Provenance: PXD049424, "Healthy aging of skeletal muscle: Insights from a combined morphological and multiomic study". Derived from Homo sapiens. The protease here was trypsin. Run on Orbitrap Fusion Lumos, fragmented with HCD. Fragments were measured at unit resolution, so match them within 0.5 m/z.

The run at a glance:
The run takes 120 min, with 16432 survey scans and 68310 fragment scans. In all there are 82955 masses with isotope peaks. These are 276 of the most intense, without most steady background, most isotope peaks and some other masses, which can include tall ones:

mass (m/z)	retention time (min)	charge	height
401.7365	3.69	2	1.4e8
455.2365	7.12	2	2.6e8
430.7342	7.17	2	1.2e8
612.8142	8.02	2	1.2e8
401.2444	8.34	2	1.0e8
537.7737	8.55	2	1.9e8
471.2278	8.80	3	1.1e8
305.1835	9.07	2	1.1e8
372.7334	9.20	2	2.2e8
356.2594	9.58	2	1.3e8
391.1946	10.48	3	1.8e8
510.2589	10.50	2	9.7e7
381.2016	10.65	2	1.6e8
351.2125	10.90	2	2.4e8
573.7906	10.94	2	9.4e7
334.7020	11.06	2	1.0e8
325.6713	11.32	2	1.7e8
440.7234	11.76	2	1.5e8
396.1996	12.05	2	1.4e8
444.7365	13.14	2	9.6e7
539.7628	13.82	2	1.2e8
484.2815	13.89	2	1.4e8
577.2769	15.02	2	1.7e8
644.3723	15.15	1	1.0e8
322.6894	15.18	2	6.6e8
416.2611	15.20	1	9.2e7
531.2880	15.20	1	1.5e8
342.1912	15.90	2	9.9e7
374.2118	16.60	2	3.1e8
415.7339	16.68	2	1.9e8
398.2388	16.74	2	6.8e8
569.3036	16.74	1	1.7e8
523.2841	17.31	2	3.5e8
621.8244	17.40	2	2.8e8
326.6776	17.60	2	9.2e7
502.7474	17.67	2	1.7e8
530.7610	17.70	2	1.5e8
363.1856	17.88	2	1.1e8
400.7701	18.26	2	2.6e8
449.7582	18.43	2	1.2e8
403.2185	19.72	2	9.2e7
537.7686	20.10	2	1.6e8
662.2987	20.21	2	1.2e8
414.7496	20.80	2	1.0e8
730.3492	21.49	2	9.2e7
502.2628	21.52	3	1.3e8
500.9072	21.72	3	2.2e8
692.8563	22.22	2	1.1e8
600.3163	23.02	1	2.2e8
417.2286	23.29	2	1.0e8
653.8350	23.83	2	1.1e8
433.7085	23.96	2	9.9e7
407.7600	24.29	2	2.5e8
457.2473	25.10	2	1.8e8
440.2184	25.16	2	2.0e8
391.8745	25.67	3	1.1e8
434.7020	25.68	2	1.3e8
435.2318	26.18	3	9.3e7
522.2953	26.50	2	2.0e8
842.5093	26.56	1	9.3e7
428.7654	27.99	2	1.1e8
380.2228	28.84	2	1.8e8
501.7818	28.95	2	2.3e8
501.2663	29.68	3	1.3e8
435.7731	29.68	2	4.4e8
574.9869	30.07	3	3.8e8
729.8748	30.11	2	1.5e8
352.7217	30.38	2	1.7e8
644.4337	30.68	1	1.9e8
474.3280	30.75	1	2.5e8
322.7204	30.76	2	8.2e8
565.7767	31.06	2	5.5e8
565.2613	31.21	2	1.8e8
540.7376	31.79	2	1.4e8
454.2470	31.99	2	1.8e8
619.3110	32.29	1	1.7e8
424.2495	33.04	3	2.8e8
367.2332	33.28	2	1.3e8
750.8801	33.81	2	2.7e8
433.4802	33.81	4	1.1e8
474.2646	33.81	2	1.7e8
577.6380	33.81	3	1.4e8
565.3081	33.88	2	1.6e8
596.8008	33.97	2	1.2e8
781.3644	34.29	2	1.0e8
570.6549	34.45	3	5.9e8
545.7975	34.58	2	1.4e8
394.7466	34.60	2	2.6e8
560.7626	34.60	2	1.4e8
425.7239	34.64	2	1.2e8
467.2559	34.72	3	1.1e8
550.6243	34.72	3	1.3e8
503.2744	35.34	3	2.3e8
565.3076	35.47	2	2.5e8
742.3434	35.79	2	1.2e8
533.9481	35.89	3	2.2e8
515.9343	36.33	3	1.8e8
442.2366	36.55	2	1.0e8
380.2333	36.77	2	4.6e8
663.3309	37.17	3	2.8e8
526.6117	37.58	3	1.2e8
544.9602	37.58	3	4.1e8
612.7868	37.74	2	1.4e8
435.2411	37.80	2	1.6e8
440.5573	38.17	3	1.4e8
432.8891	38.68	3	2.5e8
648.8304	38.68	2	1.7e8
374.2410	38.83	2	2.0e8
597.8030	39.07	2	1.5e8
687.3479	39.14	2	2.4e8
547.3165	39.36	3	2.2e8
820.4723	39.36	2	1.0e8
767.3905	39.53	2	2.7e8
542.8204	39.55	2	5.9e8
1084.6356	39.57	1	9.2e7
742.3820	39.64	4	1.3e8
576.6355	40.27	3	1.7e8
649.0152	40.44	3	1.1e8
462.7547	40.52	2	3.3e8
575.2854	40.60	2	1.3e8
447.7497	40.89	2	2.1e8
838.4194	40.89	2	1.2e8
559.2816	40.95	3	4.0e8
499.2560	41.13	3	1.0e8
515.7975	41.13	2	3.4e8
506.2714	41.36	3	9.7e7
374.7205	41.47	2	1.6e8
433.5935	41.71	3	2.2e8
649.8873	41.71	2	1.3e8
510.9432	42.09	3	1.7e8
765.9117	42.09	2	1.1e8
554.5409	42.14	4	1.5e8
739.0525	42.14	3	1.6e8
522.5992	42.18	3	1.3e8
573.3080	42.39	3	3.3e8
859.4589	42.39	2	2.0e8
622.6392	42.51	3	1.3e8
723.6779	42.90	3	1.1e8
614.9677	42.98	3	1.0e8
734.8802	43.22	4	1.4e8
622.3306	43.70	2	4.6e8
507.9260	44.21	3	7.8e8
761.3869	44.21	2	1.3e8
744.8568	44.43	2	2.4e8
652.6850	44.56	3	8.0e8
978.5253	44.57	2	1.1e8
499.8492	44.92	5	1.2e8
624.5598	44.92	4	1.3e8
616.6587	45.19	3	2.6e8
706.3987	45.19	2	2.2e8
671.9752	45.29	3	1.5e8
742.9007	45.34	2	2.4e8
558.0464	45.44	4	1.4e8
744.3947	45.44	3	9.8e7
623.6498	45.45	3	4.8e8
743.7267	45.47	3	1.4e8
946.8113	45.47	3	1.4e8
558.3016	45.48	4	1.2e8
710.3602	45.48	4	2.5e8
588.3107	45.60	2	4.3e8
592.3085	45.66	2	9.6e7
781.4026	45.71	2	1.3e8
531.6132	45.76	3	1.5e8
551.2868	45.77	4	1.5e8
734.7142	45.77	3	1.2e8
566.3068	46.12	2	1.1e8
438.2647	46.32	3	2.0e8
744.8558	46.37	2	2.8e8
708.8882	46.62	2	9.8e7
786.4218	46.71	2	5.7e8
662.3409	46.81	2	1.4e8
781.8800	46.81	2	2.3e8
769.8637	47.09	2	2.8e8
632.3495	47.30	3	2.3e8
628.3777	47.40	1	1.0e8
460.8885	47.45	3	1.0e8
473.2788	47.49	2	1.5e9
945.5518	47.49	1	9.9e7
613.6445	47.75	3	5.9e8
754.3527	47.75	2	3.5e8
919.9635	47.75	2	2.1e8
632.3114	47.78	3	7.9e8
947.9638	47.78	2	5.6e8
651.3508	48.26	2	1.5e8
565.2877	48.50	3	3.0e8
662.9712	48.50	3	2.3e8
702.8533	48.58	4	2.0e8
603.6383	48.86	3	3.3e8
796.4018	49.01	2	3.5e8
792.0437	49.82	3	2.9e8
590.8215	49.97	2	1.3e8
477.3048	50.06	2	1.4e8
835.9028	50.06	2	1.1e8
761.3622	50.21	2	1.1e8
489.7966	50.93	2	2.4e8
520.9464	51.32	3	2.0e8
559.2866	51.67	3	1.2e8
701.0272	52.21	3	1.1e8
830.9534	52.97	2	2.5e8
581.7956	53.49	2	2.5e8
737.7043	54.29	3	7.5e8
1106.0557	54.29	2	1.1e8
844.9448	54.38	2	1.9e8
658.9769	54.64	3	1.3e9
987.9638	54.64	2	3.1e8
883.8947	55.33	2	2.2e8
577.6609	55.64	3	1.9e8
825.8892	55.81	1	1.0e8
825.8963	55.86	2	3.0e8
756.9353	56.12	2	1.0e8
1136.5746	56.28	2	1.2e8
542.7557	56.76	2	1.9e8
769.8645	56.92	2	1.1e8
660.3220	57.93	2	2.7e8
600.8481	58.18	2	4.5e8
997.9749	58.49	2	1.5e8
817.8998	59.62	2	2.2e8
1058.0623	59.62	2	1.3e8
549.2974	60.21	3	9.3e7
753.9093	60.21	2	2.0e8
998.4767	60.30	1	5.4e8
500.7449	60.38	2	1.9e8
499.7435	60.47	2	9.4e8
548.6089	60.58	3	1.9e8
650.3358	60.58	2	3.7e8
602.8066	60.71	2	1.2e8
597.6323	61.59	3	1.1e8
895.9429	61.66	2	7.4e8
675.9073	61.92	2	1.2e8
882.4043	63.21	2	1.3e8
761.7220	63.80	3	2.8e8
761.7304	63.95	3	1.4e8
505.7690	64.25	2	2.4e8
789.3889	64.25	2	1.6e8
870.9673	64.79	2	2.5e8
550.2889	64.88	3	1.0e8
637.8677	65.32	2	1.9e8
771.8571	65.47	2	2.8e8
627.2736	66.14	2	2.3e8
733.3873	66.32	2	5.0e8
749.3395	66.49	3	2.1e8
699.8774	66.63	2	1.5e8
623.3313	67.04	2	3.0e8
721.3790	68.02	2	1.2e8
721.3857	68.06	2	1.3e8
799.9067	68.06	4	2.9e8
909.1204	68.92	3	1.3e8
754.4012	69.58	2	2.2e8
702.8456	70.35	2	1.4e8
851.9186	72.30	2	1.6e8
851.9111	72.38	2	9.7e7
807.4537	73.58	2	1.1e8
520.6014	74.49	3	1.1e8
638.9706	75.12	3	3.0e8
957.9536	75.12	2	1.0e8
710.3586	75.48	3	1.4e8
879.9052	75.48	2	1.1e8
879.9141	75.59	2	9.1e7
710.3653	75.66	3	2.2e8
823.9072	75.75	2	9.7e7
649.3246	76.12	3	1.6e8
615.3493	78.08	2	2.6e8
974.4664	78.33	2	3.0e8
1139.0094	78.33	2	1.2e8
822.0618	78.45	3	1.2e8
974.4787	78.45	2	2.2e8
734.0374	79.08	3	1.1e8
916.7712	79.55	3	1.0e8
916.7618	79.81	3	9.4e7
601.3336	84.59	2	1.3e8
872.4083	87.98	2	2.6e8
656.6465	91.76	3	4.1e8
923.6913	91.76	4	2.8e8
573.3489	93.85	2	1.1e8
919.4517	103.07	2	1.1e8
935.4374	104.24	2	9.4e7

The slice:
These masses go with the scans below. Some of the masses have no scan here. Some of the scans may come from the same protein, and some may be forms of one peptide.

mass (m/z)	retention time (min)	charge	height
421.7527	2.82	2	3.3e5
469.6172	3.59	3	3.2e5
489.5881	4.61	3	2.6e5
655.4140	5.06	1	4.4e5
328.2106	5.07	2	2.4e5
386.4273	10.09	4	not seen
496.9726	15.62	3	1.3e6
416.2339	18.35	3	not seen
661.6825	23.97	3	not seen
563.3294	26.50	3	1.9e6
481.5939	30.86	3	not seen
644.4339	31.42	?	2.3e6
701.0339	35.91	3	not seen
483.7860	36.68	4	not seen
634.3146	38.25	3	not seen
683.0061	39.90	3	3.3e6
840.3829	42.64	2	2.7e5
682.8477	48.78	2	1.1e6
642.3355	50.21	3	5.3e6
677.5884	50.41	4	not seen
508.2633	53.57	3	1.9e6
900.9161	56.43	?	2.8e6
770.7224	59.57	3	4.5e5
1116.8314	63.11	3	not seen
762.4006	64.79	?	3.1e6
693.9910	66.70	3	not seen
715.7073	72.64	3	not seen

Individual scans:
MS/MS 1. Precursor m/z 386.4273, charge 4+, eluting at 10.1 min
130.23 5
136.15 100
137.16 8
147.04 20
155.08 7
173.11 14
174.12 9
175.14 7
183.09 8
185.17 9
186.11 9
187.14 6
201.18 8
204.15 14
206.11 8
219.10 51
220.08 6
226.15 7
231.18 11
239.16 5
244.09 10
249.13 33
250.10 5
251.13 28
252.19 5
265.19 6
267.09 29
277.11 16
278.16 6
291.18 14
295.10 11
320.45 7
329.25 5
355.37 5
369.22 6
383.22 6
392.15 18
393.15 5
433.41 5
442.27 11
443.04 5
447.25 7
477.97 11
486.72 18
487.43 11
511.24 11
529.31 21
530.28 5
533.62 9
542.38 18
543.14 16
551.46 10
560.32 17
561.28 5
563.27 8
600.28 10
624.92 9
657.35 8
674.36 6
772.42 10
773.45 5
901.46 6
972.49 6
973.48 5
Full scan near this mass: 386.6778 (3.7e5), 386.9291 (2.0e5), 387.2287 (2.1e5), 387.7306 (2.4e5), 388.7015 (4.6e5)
Putative IDs:
1) YMFEAEDKHTSGK (99%)
Peak labels: 136.15 Imm-Y, 147.04 y_1, 204.15 y_2, 265.19 y_5²⁺, 267.09 a_2, 277.11 b_2-H2O, 291.18 y_3, 295.10 b_2, 329.25 y_6²⁺, 392.15 y_4, 393.15 y_4 iso1, 442.27 b_3 or y_8-H2O²⁺, 486.72 y_9²⁺, 511.24 y_5-H2O, 529.31 y_5, 530.28 y_5 iso1, 542.38 y_10-H2O²⁺, 551.46 y_10²⁺, 624.92 y_11²⁺, 657.35 y_6, 772.42 y_7, 773.45 y_7 iso1, 901.46 y_8, 972.49 y_9

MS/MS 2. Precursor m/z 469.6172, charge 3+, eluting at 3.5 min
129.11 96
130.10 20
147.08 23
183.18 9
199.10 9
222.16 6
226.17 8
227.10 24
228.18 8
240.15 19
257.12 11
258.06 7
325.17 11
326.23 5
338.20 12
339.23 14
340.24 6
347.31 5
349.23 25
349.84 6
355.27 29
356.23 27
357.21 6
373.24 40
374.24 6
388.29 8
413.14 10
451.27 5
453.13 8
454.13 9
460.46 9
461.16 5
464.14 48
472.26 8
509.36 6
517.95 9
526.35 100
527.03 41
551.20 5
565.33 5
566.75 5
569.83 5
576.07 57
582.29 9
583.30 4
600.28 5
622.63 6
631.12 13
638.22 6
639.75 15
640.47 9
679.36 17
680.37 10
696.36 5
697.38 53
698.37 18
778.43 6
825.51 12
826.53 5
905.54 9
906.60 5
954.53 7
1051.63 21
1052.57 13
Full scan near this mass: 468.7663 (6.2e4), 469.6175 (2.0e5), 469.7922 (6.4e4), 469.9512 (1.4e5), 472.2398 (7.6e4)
Putative IDs:
1) KKVPEKPQVPEK (99%)
Peak labels: 129.11 y_1-H2O or b_2²⁺, 147.08 y_1, 227.10 b_4²⁺, 240.15 b_2-NH3, 257.12 b_2, 338.20 b_3-H2O, 339.23 b_3-NH3, 349.23 y_6²⁺, 373.24 y_3, 374.24 y_3 iso1, 413.14 y_7²⁺, 472.26 y_4, 517.95 b_9²⁺, 526.35 y_9²⁺, 565.33 b_5-NH3, 576.07 y_10²⁺, 582.29 b_5 or y_5-H2O, 600.28 y_5, 631.12 b_11²⁺ or y_11-H2O²⁺, 639.75 y_11²⁺, 679.36 y_6-H2O, 697.38 y_6, 698.37 y_6 iso1, 825.51 y_7, 826.53 y_7 iso1, 954.53 y_8, 1051.63 y_9, 1052.57 y_9 iso1

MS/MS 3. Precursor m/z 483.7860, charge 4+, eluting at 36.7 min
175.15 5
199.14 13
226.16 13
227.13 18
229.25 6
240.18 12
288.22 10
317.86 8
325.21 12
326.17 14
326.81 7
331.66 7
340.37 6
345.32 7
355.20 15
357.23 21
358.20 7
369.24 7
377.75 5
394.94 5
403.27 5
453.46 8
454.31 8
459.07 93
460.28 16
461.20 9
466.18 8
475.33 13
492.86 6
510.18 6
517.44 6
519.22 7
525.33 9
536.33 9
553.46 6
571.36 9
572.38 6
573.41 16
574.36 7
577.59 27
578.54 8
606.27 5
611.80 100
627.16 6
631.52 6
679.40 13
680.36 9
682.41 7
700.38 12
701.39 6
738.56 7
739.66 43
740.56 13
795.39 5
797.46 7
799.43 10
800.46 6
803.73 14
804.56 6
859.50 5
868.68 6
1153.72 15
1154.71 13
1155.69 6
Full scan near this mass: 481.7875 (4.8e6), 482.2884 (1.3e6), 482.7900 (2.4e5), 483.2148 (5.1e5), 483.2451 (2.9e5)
Putative IDs:
1) VPEKPQVPEKVELTPLK as its M+1 isotope (99%)
Peak labels: 326.17 b_3, 357.23 y_3, 358.20 y_3 iso1, 536.33 y_14³⁺, 571.36 y_5, 577.59 y_10²⁺, 611.80 y_16³⁺, 627.16 y_11²⁺, 679.40 b_6, 700.38 y_6, 701.39 y_6 iso1, 739.66 y_13²⁺, 799.43 y_7, 800.46 y_7 iso1, 803.73 y_14²⁺, 1153.72 y_10, 1154.71 y_10 iso1

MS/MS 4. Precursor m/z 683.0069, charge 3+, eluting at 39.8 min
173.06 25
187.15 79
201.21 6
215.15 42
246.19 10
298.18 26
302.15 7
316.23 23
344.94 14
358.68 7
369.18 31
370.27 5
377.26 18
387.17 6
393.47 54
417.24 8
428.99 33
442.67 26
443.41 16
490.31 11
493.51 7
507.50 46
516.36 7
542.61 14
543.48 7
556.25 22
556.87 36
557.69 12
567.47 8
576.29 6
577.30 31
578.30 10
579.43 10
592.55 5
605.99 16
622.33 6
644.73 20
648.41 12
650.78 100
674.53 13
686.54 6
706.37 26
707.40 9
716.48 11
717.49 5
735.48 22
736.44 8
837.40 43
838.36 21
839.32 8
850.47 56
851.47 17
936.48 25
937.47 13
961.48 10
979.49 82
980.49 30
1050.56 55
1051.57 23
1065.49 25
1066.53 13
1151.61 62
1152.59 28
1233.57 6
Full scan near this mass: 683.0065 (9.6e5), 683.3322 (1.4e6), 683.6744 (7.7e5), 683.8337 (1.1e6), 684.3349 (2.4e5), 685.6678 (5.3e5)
Putative IDs:
1) LVRPLHS[Phospho]VEVMETETAR (99%)
Peak labels: 246.19 y_2, 358.68 b_6²⁺, 369.18 b_3, 370.27 b_3 iso1, 393.47 b_7-H3PO4²⁺, 507.50 b_9-H3PO4²⁺, 556.25 b_9²⁺, 577.30 y_5, 578.30 y_5 iso1, 579.43 b_5, 592.55 b_16-H3PO4³⁺, 605.99 b_10²⁺, 622.33 b_11-H3PO4²⁺, 650.78 prec-H3PO4³⁺, 706.37 y_6, 707.40 y_6 iso1, 716.48 b_6, 717.49 b_6 iso1, 837.40 y_7, 838.36 y_7 iso1, 936.48 y_8, 937.47 y_8 iso1, 1065.49 y_9, 1066.53 y_9 iso1, 1233.57 y_11-H3PO4

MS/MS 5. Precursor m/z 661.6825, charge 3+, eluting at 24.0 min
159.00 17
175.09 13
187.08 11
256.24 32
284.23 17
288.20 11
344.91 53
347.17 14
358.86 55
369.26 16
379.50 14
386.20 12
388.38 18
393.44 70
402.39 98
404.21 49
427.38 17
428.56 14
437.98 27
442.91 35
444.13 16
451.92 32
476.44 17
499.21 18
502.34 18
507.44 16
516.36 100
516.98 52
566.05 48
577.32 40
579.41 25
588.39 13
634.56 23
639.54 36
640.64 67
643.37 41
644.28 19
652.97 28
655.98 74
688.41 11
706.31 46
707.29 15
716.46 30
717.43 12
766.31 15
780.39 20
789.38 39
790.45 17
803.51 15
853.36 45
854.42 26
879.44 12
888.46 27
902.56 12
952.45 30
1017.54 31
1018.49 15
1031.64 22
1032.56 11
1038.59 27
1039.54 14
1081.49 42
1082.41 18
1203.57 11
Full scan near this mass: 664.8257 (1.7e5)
Relative to scan 4, this peptide measures about 63.97 Da lighter. Recurring here: that scan's b_3, b_5, b_6, b_6²⁺, y_5 and y_6.
Putative IDs:
1) LVRPLHSVEVM[Oxidation]ETETAR (99%)
Peak labels: 175.09 y_1, 344.91 b_9³⁺, 347.17 y_3, 358.86 b_6²⁺, 369.26 b_3, 402.39 b_7²⁺, 427.38 y_7²⁺, 442.91 b_8-H2O²⁺, 451.92 b_8²⁺, 507.44 b_9-H2O²⁺, 516.36 b_9²⁺, 566.05 b_10²⁺, 577.32 y_5, 579.41 b_5, 634.56 y_11²⁺, 639.54 b_11²⁺, 655.98 prec-H2O³⁺, 688.41 y_6-H2O or a_6, 706.31 y_6, 707.29 y_6 iso1, 716.46 b_6, 717.43 b_6 iso1, 803.51 b_7, 853.36 y_7, 854.42 y_7 iso1, 902.56 b_8, 952.45 y_8, 1031.64 b_9, 1032.56 b_9 iso1, 1081.49 y_9, 1082.41 y_9 iso1

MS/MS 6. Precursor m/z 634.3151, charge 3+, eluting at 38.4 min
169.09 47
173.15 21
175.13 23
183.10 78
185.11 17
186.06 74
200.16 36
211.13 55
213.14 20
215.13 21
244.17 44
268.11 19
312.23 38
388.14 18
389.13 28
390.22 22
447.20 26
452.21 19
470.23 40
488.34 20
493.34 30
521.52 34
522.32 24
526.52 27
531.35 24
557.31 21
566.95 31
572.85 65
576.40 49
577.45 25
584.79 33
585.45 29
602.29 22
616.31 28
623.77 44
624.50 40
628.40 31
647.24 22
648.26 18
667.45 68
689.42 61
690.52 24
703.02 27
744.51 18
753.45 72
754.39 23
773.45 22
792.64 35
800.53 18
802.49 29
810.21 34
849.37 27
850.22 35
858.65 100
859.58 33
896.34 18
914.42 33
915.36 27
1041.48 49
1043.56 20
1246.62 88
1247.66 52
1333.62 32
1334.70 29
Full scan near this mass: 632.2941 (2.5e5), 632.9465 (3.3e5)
Putative IDs:
1) GQPLTASPDCEIIEDGKK (90%)
Peak labels: 186.06 b_2, 447.20 y_4, 572.85 y_16³⁺, 576.40 y_5, 577.45 y_5 iso1, 623.77 y_11²⁺, 628.40 prec-H2O³⁺, 667.45 y_12²⁺, 689.42 y_6, 690.52 y_6 iso1, 703.02 y_13²⁺, 744.51 y_14-H2O²⁺, 753.45 y_14²⁺, 802.49 y_7, 810.21 y_15²⁺, 849.37 b_9-H2O or y_16-H2O²⁺, 858.65 y_16²⁺, 1246.62 y_11, 1247.66 y_11 iso1, 1333.62 y_12, 1334.70 y_12 iso1

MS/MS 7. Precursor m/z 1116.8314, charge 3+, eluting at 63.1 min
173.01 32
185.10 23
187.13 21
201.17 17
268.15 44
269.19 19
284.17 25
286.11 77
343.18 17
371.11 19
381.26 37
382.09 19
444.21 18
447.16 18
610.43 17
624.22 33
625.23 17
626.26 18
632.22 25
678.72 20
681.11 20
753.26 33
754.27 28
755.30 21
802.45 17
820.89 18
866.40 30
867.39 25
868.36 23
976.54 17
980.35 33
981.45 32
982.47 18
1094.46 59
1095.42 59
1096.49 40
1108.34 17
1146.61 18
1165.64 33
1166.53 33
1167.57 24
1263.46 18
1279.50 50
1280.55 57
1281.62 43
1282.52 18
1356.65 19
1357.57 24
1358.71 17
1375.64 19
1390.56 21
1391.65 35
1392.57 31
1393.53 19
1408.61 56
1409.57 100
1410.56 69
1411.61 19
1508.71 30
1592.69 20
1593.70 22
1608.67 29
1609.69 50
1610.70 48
Putative IDs:
1) ALTIN[+0.9840]DADDTDAGTYTVTVENANNLECSSCVK (70%)
2) ALTINDADDTDAGTYTVTVENANNLECSSCVK as its M+1 isotope (20%)
The extra dalton could be deamidation or an isotope peak.
Peak labels (best match): 185.10 b_2, 268.15 b_3-H2O, 286.11 b_3, 381.26 b_4-H2O, 626.26 y_6, 755.30 y_7, 868.36 y_8, 1096.49 y_10, 1146.61 b_11, 1263.46 y_12-H2O, 1357.57 b_14-H2O, 1358.71 b_14-H2O iso1, 1375.64 b_14, 1410.56 y_13, 1411.61 y_13 iso1, 1592.69 y_15-H2O or b_31-H2O²⁺, 1593.70 y_15-NH3, 1610.70 y_15

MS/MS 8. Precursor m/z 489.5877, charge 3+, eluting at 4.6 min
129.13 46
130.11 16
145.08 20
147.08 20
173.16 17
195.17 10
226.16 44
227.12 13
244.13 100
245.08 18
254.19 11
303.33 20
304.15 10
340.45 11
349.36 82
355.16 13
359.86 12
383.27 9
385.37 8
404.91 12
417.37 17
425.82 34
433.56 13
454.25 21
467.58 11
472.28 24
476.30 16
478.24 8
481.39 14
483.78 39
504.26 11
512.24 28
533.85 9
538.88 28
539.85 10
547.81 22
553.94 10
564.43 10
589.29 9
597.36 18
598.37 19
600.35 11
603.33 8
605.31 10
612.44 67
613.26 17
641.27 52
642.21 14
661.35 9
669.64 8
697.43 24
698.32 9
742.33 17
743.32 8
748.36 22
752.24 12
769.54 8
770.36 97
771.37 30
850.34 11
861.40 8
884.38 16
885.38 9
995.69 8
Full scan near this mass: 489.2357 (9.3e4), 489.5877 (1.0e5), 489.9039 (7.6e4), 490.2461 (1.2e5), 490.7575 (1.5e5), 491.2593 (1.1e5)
Putative IDs:
1) RPEEEEPKVEPK (99%)
Peak labels: 129.13 a_1 or y_1-H2O, 147.08 y_1, 226.16 a_2 or y_2-H2O, 244.13 y_2, 254.19 b_2, 349.36 y_6²⁺, 355.16 a_3 or y_3-H2O, 383.27 b_3, 454.25 y_4-H2O, 472.28 y_4, 478.24 y_8²⁺, 483.78 prec-H2O³⁺, 512.24 b_4, 538.88 b_9-H2O²⁺, 547.81 b_9²⁺, 600.35 y_5, 603.33 b_10-H2O²⁺, 612.44 b_10²⁺, 641.27 b_5, 642.21 b_5 iso1, 697.43 y_6, 698.32 y_6 iso1, 770.36 b_6, 771.37 b_6 iso1

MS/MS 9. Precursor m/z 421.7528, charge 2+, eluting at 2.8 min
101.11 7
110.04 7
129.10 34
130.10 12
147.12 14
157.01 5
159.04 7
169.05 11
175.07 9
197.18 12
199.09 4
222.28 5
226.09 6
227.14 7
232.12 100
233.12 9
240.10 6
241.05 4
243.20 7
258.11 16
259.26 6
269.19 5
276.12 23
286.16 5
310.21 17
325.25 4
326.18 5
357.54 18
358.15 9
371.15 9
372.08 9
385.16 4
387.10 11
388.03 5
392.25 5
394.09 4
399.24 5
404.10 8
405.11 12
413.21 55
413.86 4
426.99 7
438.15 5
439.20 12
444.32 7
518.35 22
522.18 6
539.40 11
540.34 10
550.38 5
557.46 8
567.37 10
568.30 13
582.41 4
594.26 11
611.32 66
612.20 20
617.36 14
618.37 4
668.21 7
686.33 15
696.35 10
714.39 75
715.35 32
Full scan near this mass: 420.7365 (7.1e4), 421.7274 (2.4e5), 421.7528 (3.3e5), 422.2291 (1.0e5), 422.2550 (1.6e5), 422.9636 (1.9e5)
Putative IDs:
1) KPVLEEK (99%)
Peak labels: 101.11 a_1, 129.10 y_1-H2O, 147.12 y_1, 226.09 b_2, 258.11 y_2-H2O, 276.12 y_2, 325.25 b_3, 405.11 y_3, 413.21 prec-H2O²⁺, 518.35 y_4, 539.40 a_5, 550.38 b_5-NH3, 567.37 b_5, 617.36 y_5, 618.37 y_5 iso1, 696.35 b_6, 714.39 y_6, 715.35 y_6 iso1

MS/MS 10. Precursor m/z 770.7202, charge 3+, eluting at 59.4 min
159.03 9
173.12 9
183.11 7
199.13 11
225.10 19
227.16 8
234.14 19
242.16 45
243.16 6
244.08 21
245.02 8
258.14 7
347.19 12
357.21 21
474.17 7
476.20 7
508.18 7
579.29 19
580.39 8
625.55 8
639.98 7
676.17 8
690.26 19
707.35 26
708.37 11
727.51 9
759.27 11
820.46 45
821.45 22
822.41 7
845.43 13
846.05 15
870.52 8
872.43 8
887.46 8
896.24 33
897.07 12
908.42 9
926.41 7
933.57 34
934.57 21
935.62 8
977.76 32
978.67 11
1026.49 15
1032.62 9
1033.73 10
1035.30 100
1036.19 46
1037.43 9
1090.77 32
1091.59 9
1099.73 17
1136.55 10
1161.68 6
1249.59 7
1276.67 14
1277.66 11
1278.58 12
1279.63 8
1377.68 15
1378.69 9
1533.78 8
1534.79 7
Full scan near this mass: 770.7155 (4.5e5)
Putative IDs:
1) LQDYTGVEKDEVILQCEISK (90%)
Peak labels: 225.10 b_2-NH3, 234.14 y_2, 242.16 b_2, 347.19 y_3, 357.21 b_3, 476.20 y_4, 579.29 y_5, 580.39 y_5 iso1, 639.98 b_11²⁺, 690.26 y_6-NH3 or y_18³⁺, 707.35 y_6, 708.37 y_6 iso1, 820.46 y_7, 821.45 y_7 iso1, 845.43 y_15²⁺, 896.24 y_16²⁺, 933.57 y_8, 934.57 y_8 iso1, 977.76 y_17²⁺, 1026.49 y_18-NH3²⁺ or y_18-H2O²⁺, 1032.62 y_9, 1035.30 y_18²⁺, 1161.68 y_10, 1276.67 y_11, 1277.66 y_11 iso1, 1278.58 b_11, 1279.63 b_11 iso1, 1377.68 b_12, 1378.69 b_12 iso1, 1533.78 y_13, 1534.79 y_13 iso1

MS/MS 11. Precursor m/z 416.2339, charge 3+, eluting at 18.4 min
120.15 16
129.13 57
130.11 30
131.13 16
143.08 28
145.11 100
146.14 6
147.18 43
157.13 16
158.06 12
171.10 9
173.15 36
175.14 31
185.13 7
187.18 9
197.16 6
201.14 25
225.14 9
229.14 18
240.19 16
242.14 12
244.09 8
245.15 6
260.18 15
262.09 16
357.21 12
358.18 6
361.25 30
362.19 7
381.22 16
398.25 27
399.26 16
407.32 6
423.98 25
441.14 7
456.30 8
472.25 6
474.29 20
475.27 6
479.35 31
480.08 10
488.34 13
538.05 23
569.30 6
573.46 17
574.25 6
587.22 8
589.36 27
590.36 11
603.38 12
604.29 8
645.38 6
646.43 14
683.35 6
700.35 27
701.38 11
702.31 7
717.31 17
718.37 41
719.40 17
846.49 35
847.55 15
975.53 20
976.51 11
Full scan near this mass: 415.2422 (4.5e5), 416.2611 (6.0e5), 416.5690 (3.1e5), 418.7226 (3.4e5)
Putative IDs:
1) TAVEKDEITLK (99%)
Peak labels: 129.13 y_1-H2O, 145.11 a_2, 147.18 y_1, 173.15 b_2, 242.14 y_2-H2O, 244.09 a_3, 260.18 y_2, 361.25 y_3, 362.19 y_3 iso1, 423.98 y_7²⁺, 456.30 y_4-H2O, 474.29 y_4, 475.27 y_4 iso1, 479.35 y_8-H2O²⁺, 488.34 y_8²⁺, 538.05 y_9²⁺, 573.46 y_10²⁺, 603.38 y_5, 700.35 y_6-H2O, 701.38 y_6-H2O iso1, 718.37 y_6, 719.40 y_6 iso1, 846.49 y_7, 847.55 y_7 iso1, 975.53 y_8, 976.51 y_8 iso1

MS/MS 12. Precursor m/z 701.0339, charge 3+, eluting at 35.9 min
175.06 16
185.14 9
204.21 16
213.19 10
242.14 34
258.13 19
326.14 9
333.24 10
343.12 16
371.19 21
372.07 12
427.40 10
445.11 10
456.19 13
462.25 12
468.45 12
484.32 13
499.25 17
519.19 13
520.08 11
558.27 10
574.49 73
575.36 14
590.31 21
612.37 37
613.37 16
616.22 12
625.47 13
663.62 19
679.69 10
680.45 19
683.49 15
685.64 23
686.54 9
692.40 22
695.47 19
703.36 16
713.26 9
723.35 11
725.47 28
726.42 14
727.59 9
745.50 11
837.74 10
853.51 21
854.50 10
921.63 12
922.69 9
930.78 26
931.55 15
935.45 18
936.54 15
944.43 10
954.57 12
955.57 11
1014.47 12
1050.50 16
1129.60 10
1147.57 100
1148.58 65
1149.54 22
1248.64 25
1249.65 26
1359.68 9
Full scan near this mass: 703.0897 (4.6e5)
Putative IDs:
1) LKGEALLQTPDCEIKEEGK (90%)
Peak labels: 204.21 y_2, 242.14 b_2, 333.24 y_3, 427.40 b_8²⁺, 462.25 y_4, 468.45 y_8²⁺, 499.25 b_5, 574.49 y_10²⁺, 590.31 y_5, 612.37 b_6, 613.37 b_6 iso1, 663.62 y_18³⁺, 703.36 y_6, 725.47 b_7, 726.42 b_7 iso1, 745.50 y_13²⁺, 837.74 y_15²⁺, 853.51 b_8, 854.50 b_8 iso1, 921.63 y_17-H2O²⁺, 930.78 y_17²⁺, 935.45 y_8, 954.57 b_9, 1050.50 y_9, 1147.57 y_10, 1148.58 y_10 iso1, 1248.64 y_11

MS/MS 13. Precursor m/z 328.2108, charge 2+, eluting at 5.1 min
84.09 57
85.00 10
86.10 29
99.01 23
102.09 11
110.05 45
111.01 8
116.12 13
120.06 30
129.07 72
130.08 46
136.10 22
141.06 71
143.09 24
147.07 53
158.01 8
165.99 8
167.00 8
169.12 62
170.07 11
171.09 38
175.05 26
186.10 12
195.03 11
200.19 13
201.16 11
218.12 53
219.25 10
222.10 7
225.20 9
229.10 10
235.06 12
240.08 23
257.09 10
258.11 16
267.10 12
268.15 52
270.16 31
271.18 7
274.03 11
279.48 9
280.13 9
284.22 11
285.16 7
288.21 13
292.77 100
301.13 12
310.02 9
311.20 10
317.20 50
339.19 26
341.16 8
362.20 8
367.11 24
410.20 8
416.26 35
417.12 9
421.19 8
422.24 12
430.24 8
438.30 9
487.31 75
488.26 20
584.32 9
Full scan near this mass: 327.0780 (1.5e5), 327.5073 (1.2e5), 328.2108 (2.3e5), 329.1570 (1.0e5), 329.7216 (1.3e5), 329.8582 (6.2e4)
Putative IDs:
1) APAVVAK (99%)
Peak labels: 129.07 y_1-H2O, 141.06 a_2, 147.07 y_1, 169.12 b_2, 218.12 y_2, 222.10 b_3-H2O, 240.08 b_3, 292.77 y_6²⁺, 317.20 y_3, 339.19 b_4, 410.20 a_5, 416.26 y_4, 417.12 y_4 iso1, 421.19 b_5-NH3, 438.30 b_5, 487.31 y_5, 488.26 y_5 iso1, 584.32 y_6

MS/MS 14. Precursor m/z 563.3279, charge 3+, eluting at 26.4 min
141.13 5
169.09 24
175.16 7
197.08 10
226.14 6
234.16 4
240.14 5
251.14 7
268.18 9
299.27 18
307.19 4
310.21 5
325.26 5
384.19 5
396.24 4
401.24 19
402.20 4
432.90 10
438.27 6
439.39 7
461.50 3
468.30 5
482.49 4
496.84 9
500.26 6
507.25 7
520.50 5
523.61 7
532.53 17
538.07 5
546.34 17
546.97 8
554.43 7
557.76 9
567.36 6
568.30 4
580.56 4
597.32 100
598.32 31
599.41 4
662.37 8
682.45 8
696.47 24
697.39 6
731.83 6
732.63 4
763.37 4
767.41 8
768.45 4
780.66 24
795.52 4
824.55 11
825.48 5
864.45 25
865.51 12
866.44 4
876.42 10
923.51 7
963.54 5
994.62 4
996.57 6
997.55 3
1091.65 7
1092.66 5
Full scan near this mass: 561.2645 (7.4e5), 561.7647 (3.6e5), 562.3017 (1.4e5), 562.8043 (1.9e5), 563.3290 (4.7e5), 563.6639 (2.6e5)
Relative to scan 9, the neutral mass is about 845.47 Da heavier. Shared peaks include scan 9's b_2, b_3 and b_5.
Putative IDs:
1) KPVLEEKPAVPVPER (99%)
Peak labels: 175.16 y_1, 226.14 b_2, 299.27 y_5²⁺, 307.19 b_3-H2O, 325.26 b_3, 401.24 y_3, 402.20 y_3 iso1, 432.90 y_8²⁺, 438.27 b_4, 461.50 b_8²⁺, 496.84 y_9²⁺ or b_9²⁺, 500.26 y_4, 546.34 b_10²⁺, 567.36 b_5, 597.32 y_5, 598.32 y_5 iso1, 682.45 y_12²⁺, 696.47 y_6 or b_6, 767.41 y_7, 768.45 y_7 iso1, 780.66 y_14²⁺, 824.55 b_7, 825.48 b_7 iso1, 864.45 y_8, 865.51 y_8 iso1, 1091.65 b_10, 1092.66 b_10 iso1

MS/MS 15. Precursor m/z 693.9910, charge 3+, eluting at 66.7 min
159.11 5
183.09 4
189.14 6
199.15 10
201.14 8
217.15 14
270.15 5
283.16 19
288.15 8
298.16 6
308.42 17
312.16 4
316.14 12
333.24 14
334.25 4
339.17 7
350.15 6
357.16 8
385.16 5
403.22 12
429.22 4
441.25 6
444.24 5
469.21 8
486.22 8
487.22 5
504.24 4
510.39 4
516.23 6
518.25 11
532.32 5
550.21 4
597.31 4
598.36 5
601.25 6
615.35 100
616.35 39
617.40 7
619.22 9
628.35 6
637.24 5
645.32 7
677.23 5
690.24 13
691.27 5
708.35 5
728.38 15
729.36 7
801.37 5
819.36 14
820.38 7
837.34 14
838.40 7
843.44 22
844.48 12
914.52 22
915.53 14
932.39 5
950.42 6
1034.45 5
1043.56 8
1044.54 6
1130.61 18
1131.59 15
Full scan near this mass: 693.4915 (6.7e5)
Putative IDs:
1) ESASFDAEISEADIPGQWK (99%)
Peak labels: 159.11 Imm-W, 189.14 a_2, 199.15 b_2-H2O, 217.15 b_2, 270.15 b_3-H2O, 288.15 b_3, 308.42 y_5²⁺, 316.14 y_2-NH3, 333.24 y_2, 357.16 b_4-H2O, 444.24 y_3-NH3, 504.24 b_5-H2O, 510.39 b_10-H2O²⁺, 518.25 y_4, 597.31 y_5-H2O, 598.36 y_5-NH3, 615.35 y_5, 616.35 y_5 iso1, 619.22 b_12²⁺ or b_6-H2O, 637.24 b_6, 690.24 b_7-H2O, 691.27 b_7-H2O iso1, 708.35 b_7, 728.38 y_6, 729.36 y_6 iso1, 801.37 b_16-H2O²⁺, 819.36 b_8-H2O, 820.38 b_8-H2O iso1, 837.34 b_8, 838.40 b_8 iso1, 843.44 y_7, 844.48 y_7 iso1, 914.52 y_8, 915.53 y_8 iso1, 950.42 b_9, 1043.56 y_9, 1044.54 y_9 iso1, 1130.61 y_10, 1131.59 y_10 iso1

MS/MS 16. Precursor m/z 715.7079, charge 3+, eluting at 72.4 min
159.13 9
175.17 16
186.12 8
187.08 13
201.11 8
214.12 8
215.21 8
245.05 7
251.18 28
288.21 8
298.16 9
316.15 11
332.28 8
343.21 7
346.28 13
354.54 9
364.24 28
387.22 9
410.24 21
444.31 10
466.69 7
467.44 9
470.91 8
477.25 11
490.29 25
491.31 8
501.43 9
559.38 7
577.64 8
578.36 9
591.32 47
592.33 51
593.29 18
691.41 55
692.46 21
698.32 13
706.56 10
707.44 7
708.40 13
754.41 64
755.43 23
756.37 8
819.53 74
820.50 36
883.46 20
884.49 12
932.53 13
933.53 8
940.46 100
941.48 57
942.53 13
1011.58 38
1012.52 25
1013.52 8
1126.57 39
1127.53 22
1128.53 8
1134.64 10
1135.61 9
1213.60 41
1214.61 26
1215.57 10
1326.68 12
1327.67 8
Putative IDs:
1) LHIIDVQLSDAGEYTCVLR (90%)
Peak labels: 175.17 y_1, 251.18 b_2, 288.21 y_2, 346.28 b_3-H2O or b_6²⁺, 364.24 b_3, 387.22 y_3, 410.24 b_7²⁺, 466.69 b_8²⁺, 470.91 y_8²⁺, 477.25 b_4, 490.29 y_4, 491.31 y_4 iso1, 501.43 b_9-H2O²⁺, 591.32 y_5, 592.33 b_5, 593.29 b_5 iso1, 691.41 b_6, 692.46 b_6 iso1, 754.41 y_6, 755.43 y_6 iso1, 819.53 b_7, 820.50 b_7 iso1, 883.46 y_7, 884.49 y_7 iso1, 932.53 b_8, 933.53 b_8 iso1, 940.46 y_8, 941.48 y_8 iso1, 1011.58 y_9, 1012.52 y_9 iso1, 1126.57 y_10, 1127.53 y_10 iso1, 1134.64 b_10, 1135.61 b_10 iso1, 1213.60 y_11, 1214.61 y_11 iso1, 1326.68 y_12, 1327.67 y_12 iso1

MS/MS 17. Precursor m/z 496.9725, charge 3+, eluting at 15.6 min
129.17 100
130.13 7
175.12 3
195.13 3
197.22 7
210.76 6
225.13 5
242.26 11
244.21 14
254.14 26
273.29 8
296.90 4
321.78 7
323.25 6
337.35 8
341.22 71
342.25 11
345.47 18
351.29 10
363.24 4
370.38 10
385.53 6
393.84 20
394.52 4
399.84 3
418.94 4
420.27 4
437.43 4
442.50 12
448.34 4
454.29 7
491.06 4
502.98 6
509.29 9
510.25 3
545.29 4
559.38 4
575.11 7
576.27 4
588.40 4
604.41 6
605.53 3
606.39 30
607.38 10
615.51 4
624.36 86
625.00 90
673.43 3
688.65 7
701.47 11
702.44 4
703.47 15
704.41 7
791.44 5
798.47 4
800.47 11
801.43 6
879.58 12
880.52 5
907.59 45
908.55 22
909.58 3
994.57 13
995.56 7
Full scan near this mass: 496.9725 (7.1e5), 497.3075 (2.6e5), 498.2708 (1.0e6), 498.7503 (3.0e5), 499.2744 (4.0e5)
Putative IDs:
1) LKPRPPPPPPAPPK (99%)
Peak labels: 129.17 y_1-H2O, 225.13 b_2-NH3, 242.26 b_2, 244.21 y_2, 323.25 y_3-H2O, 341.22 y_3, 345.47 b_6²⁺, 393.84 b_7²⁺, 442.50 b_8²⁺, 509.29 y_5, 510.25 y_5 iso1, 575.11 b_11²⁺, 588.40 y_6-H2O, 606.39 y_6, 607.38 y_6 iso1, 624.36 y_12²⁺, 688.65 y_13²⁺, 703.47 y_7, 704.41 y_7 iso1, 800.47 y_8, 801.43 y_8 iso1, 994.57 y_10, 995.56 y_10 iso1

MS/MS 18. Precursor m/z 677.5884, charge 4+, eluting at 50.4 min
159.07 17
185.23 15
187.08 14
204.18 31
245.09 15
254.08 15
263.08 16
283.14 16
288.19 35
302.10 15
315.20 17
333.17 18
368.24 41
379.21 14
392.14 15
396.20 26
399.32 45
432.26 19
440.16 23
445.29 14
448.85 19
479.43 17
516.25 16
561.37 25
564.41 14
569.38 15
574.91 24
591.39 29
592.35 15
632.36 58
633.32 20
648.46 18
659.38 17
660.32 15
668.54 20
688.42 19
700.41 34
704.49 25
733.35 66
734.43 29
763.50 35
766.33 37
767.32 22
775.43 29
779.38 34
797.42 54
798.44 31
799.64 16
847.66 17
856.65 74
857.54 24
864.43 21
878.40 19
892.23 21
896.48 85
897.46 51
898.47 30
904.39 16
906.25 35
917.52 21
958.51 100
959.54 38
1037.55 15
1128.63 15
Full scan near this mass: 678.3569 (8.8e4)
Putative IDs:
1) KHILVINDSQFDDEGVYTAEVEGK as its M+1 isotope (99%)
Peak labels: 204.18 y_2, 315.20 y_3-H2O, 333.17 y_3, 379.21 b_3, 432.26 y_4, 448.85 y_8²⁺, 561.37 y_5, 574.91 b_10²⁺, 591.39 b_5, 592.35 b_5 iso1, 632.36 y_6, 633.32 y_6 iso1, 648.46 b_11²⁺, 704.49 b_6, 733.35 y_7, 734.43 y_7 iso1, 763.50 b_13²⁺, 847.66 b_15-H2O²⁺, 856.65 b_15²⁺, 878.40 y_16-H2O²⁺ or y_8-H2O, 896.48 y_8, 897.46 y_8 iso1, 906.25 b_16²⁺

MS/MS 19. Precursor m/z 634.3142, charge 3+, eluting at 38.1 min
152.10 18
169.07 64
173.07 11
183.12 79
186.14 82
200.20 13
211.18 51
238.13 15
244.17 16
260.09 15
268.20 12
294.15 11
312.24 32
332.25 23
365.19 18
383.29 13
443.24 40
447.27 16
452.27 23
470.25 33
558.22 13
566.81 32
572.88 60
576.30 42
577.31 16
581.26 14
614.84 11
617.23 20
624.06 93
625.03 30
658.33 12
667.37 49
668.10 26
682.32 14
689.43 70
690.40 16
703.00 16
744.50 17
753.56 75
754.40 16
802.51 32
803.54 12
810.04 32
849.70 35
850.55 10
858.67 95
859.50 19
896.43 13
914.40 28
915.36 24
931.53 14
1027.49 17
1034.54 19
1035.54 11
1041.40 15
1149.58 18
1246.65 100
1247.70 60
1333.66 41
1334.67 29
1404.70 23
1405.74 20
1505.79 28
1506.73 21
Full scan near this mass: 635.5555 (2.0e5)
The same precursor as scan 6 and at about the same time. Recurring here: that scan's y_11²⁺, y_12, y_12²⁺, y_13²⁺, y_14²⁺, y_15²⁺, y_16²⁺ and y_16³⁺.
Putative IDs:
1) GQPLTASPDCEIIEDGKK (90%)
Peak labels: 169.07 b_2-NH3, 186.14 b_2, 332.25 y_3, 447.27 y_4, 572.88 y_16³⁺, 576.30 y_5, 577.31 y_5 iso1, 614.84 y_11-H2O²⁺, 624.06 y_11²⁺, 658.33 y_12-H2O²⁺, 667.37 y_12²⁺, 689.43 y_6, 690.40 y_6 iso1, 703.00 y_13²⁺, 744.50 y_14-H2O²⁺, 753.56 y_14²⁺, 802.51 y_7, 803.54 y_7 iso1, 810.04 y_15²⁺, 858.67 y_16²⁺, 931.53 y_8, 1034.54 y_9, 1035.54 y_9 iso1, 1149.58 y_10, 1246.65 y_11, 1247.70 y_11 iso1, 1333.66 y_12, 1334.67 y_12 iso1, 1404.70 y_13, 1405.74 y_13 iso1, 1505.79 y_14, 1506.73 y_14 iso1

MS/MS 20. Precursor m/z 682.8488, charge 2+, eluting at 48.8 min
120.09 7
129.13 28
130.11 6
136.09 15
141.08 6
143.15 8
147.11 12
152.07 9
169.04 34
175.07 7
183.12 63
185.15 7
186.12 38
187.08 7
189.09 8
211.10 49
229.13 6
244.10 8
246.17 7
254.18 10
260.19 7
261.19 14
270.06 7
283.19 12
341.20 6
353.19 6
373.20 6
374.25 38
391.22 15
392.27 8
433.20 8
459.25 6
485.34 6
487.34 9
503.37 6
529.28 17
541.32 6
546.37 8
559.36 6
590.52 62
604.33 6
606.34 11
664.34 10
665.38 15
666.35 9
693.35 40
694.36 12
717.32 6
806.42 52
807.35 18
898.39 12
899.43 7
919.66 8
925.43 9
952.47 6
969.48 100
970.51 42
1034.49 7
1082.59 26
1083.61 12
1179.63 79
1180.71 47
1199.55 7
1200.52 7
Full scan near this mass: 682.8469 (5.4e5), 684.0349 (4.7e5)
Putative IDs:
1) GQPLYLSCELNK (90%)
Peak labels: 129.13 y_1-H2O, 136.09 Imm-Y, 147.11 y_1, 169.04 b_2-NH3, 186.12 b_2, 244.10 y_2-NH3, 261.19 y_2, 283.19 b_3, 374.25 y_3, 503.37 y_4, 541.32 b_5-H2O, 559.36 b_5, 590.52 y_10²⁺, 606.34 y_5, 693.35 y_6, 694.36 y_6 iso1, 806.42 y_7, 807.35 y_7 iso1, 952.47 y_8-NH3, 969.48 y_8, 970.51 y_8 iso1, 1082.59 y_9, 1083.61 y_9 iso1, 1179.63 y_10, 1180.71 y_10 iso1

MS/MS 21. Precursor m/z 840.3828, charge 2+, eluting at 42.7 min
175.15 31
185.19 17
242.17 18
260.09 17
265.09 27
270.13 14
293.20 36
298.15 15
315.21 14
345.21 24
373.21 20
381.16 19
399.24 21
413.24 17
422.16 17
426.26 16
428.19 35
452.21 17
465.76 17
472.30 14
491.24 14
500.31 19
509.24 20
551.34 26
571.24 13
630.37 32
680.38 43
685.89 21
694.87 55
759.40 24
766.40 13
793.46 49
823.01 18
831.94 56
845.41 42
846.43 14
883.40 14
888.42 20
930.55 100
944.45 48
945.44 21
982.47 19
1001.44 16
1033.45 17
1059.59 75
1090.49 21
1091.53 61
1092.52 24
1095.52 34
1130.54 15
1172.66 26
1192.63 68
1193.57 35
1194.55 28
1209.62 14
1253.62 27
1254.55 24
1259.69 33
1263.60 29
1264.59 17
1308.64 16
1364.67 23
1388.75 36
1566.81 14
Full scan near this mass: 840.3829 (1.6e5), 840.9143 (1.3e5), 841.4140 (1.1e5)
Putative IDs:
1) EGETATFVCELSHEK (90%)
Peak labels: 298.15 b_3-H2O, 399.24 b_4-H2O, 413.24 y_3, 500.31 y_4, 571.24 b_6-H2O, 845.41 y_7, 846.43 y_7 iso1, 944.45 y_8, 945.44 y_8 iso1, 1091.53 y_9, 1092.52 y_9 iso1, 1192.63 y_10, 1193.57 y_10 iso1, 1263.60 y_11, 1264.59 y_11 iso1, 1364.67 y_12

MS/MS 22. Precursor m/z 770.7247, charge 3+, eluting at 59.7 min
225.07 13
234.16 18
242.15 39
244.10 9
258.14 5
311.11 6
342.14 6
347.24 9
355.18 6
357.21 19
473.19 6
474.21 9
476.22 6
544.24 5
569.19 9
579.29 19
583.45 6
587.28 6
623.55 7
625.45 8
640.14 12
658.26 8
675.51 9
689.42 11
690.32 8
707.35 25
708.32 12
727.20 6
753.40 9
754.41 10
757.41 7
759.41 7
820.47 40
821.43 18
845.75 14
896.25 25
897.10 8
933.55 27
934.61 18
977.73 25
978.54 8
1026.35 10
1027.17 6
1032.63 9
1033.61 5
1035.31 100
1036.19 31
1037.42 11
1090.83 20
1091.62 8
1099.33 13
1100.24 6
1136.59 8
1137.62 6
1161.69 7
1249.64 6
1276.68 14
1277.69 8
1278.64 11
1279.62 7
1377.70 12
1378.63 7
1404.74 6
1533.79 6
The same precursor as scan 10 and at about the same time. Shared peaks include that scan's y_9, y_10, y_11, y_13, y_15²⁺, y_16²⁺, y_17²⁺ and y_18²⁺.
Putative IDs:
1) LQDYTGVEKDEVILQCEISK (90%)
Peak labels: 225.07 b_2-NH3, 234.16 y_2, 242.15 b_2, 347.24 y_3, 357.21 b_3, 476.22 y_4, 579.29 y_5, 640.14 b_11²⁺, 689.42 b_12²⁺ or y_6-H2O, 707.35 y_6, 708.32 y_6 iso1, 759.41 b_7-H2O, 820.47 y_7, 821.43 y_7 iso1, 845.75 y_15²⁺, 896.25 y_16²⁺, 933.55 y_8, 934.61 y_8 iso1, 977.73 y_17²⁺, 1032.63 y_9, 1033.61 y_9 iso1, 1035.31 y_18²⁺, 1099.33 y_19²⁺, 1161.69 y_10, 1276.68 y_11, 1277.69 y_11 iso1, 1278.64 b_11, 1279.62 b_11 iso1, 1377.70 b_12, 1378.63 b_12 iso1, 1404.74 y_12, 1533.79 y_13

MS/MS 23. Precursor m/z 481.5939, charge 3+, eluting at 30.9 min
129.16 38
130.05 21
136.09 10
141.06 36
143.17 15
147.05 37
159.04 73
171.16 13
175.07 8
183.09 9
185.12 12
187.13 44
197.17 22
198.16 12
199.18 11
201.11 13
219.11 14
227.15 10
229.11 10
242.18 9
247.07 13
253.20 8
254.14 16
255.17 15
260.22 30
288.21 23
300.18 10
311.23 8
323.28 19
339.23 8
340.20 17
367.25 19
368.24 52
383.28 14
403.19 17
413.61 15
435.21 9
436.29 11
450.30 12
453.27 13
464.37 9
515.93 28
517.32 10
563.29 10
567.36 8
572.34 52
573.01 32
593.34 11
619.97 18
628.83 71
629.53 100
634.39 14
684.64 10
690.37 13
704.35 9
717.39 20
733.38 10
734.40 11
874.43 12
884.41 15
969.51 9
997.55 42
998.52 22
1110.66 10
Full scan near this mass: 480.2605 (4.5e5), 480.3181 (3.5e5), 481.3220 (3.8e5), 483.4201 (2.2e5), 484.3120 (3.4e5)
Putative IDs:
1) GELLRPSPTCEIK (90%)
Peak labels: 129.16 y_1-H2O, 147.05 y_1, 159.04 a_2, 187.13 b_2, 242.18 y_2-H2O, 260.22 y_2, 300.18 b_3, 368.24 b_7-H2O²⁺, 515.93 y_9²⁺, 572.34 y_10²⁺, 593.34 y_5, 628.83 y_11²⁺, 690.37 y_6, 874.43 y_8

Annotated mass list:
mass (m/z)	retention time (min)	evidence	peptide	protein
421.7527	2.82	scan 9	KPVLEEK	TTN
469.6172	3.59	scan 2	KKVPEKPQVPEK	TTN
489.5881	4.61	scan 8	RPEEEEPKVEPK	TTN
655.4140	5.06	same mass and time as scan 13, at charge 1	APAVVAK	TTN
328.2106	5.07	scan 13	APAVVAK	TTN
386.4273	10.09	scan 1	YMFEAEDKHTSGK	TTN
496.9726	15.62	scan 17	LKPRPPPPPPAPPK	TTN
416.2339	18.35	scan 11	TAVEKDEITLK	TTN
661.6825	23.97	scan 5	LVRPLHSVEVM[Oxidation]ETETAR	TTN
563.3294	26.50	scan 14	KPVLEEKPAVPVPER	TTN
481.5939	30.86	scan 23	GELLRPSPTCEIK	TTN
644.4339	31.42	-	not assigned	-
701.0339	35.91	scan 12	LKGEALLQTPDCEIKEEGK	TTN
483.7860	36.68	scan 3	VPEKPQVPEKVELTPLK as its M+1 isotope	TTN
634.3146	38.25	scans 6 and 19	GQPLTASPDCEIIEDGKK	TTN
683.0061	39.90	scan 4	LVRPLHS[Phospho]VEVMETETAR	TTN
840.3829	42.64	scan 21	EGETATFVCELSHEK	TTN
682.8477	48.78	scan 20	GQPLYLSCELNK	TTN
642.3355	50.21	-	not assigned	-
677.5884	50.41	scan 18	KHILVINDSQFDDEGVYTAEVEGK as its M+1 isotope	TTN
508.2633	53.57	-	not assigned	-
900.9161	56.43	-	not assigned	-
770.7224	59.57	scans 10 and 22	LQDYTGVEKDEVILQCEISK	TTN
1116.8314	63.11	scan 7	ALTIN[+0.9840]DADDTDAGTYTVTVENANNLECSSCVK (uncertain)	TTN
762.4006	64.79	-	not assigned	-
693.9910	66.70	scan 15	ESASFDAEISEADIPGQWK	TTN
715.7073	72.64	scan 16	LHIIDVQLSDAGEYTCVLR	TTN

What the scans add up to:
- Scans 1, 2, 3, 4, 5, 6, 7, 8, 9, 10, 11, 12, 13, 14, 15, 16, 17, 18, 19, 20, 21, 22 and 23: 20 peptides of Titin (TTN, Q8WZ42). These scans cover residues 11633-11639, 11708-11722, 11804-11817, 11833-11851, 11883-11894, 12102-12120, 12154-12165, 12195-12226, 12339-12357, 12360-12372, 12465-12488, 12514-12528, 12600-12610, 12714-12731, 12836-12848, 12951-12970, 13036-13052 and 13068-13086 of its 34350 residues.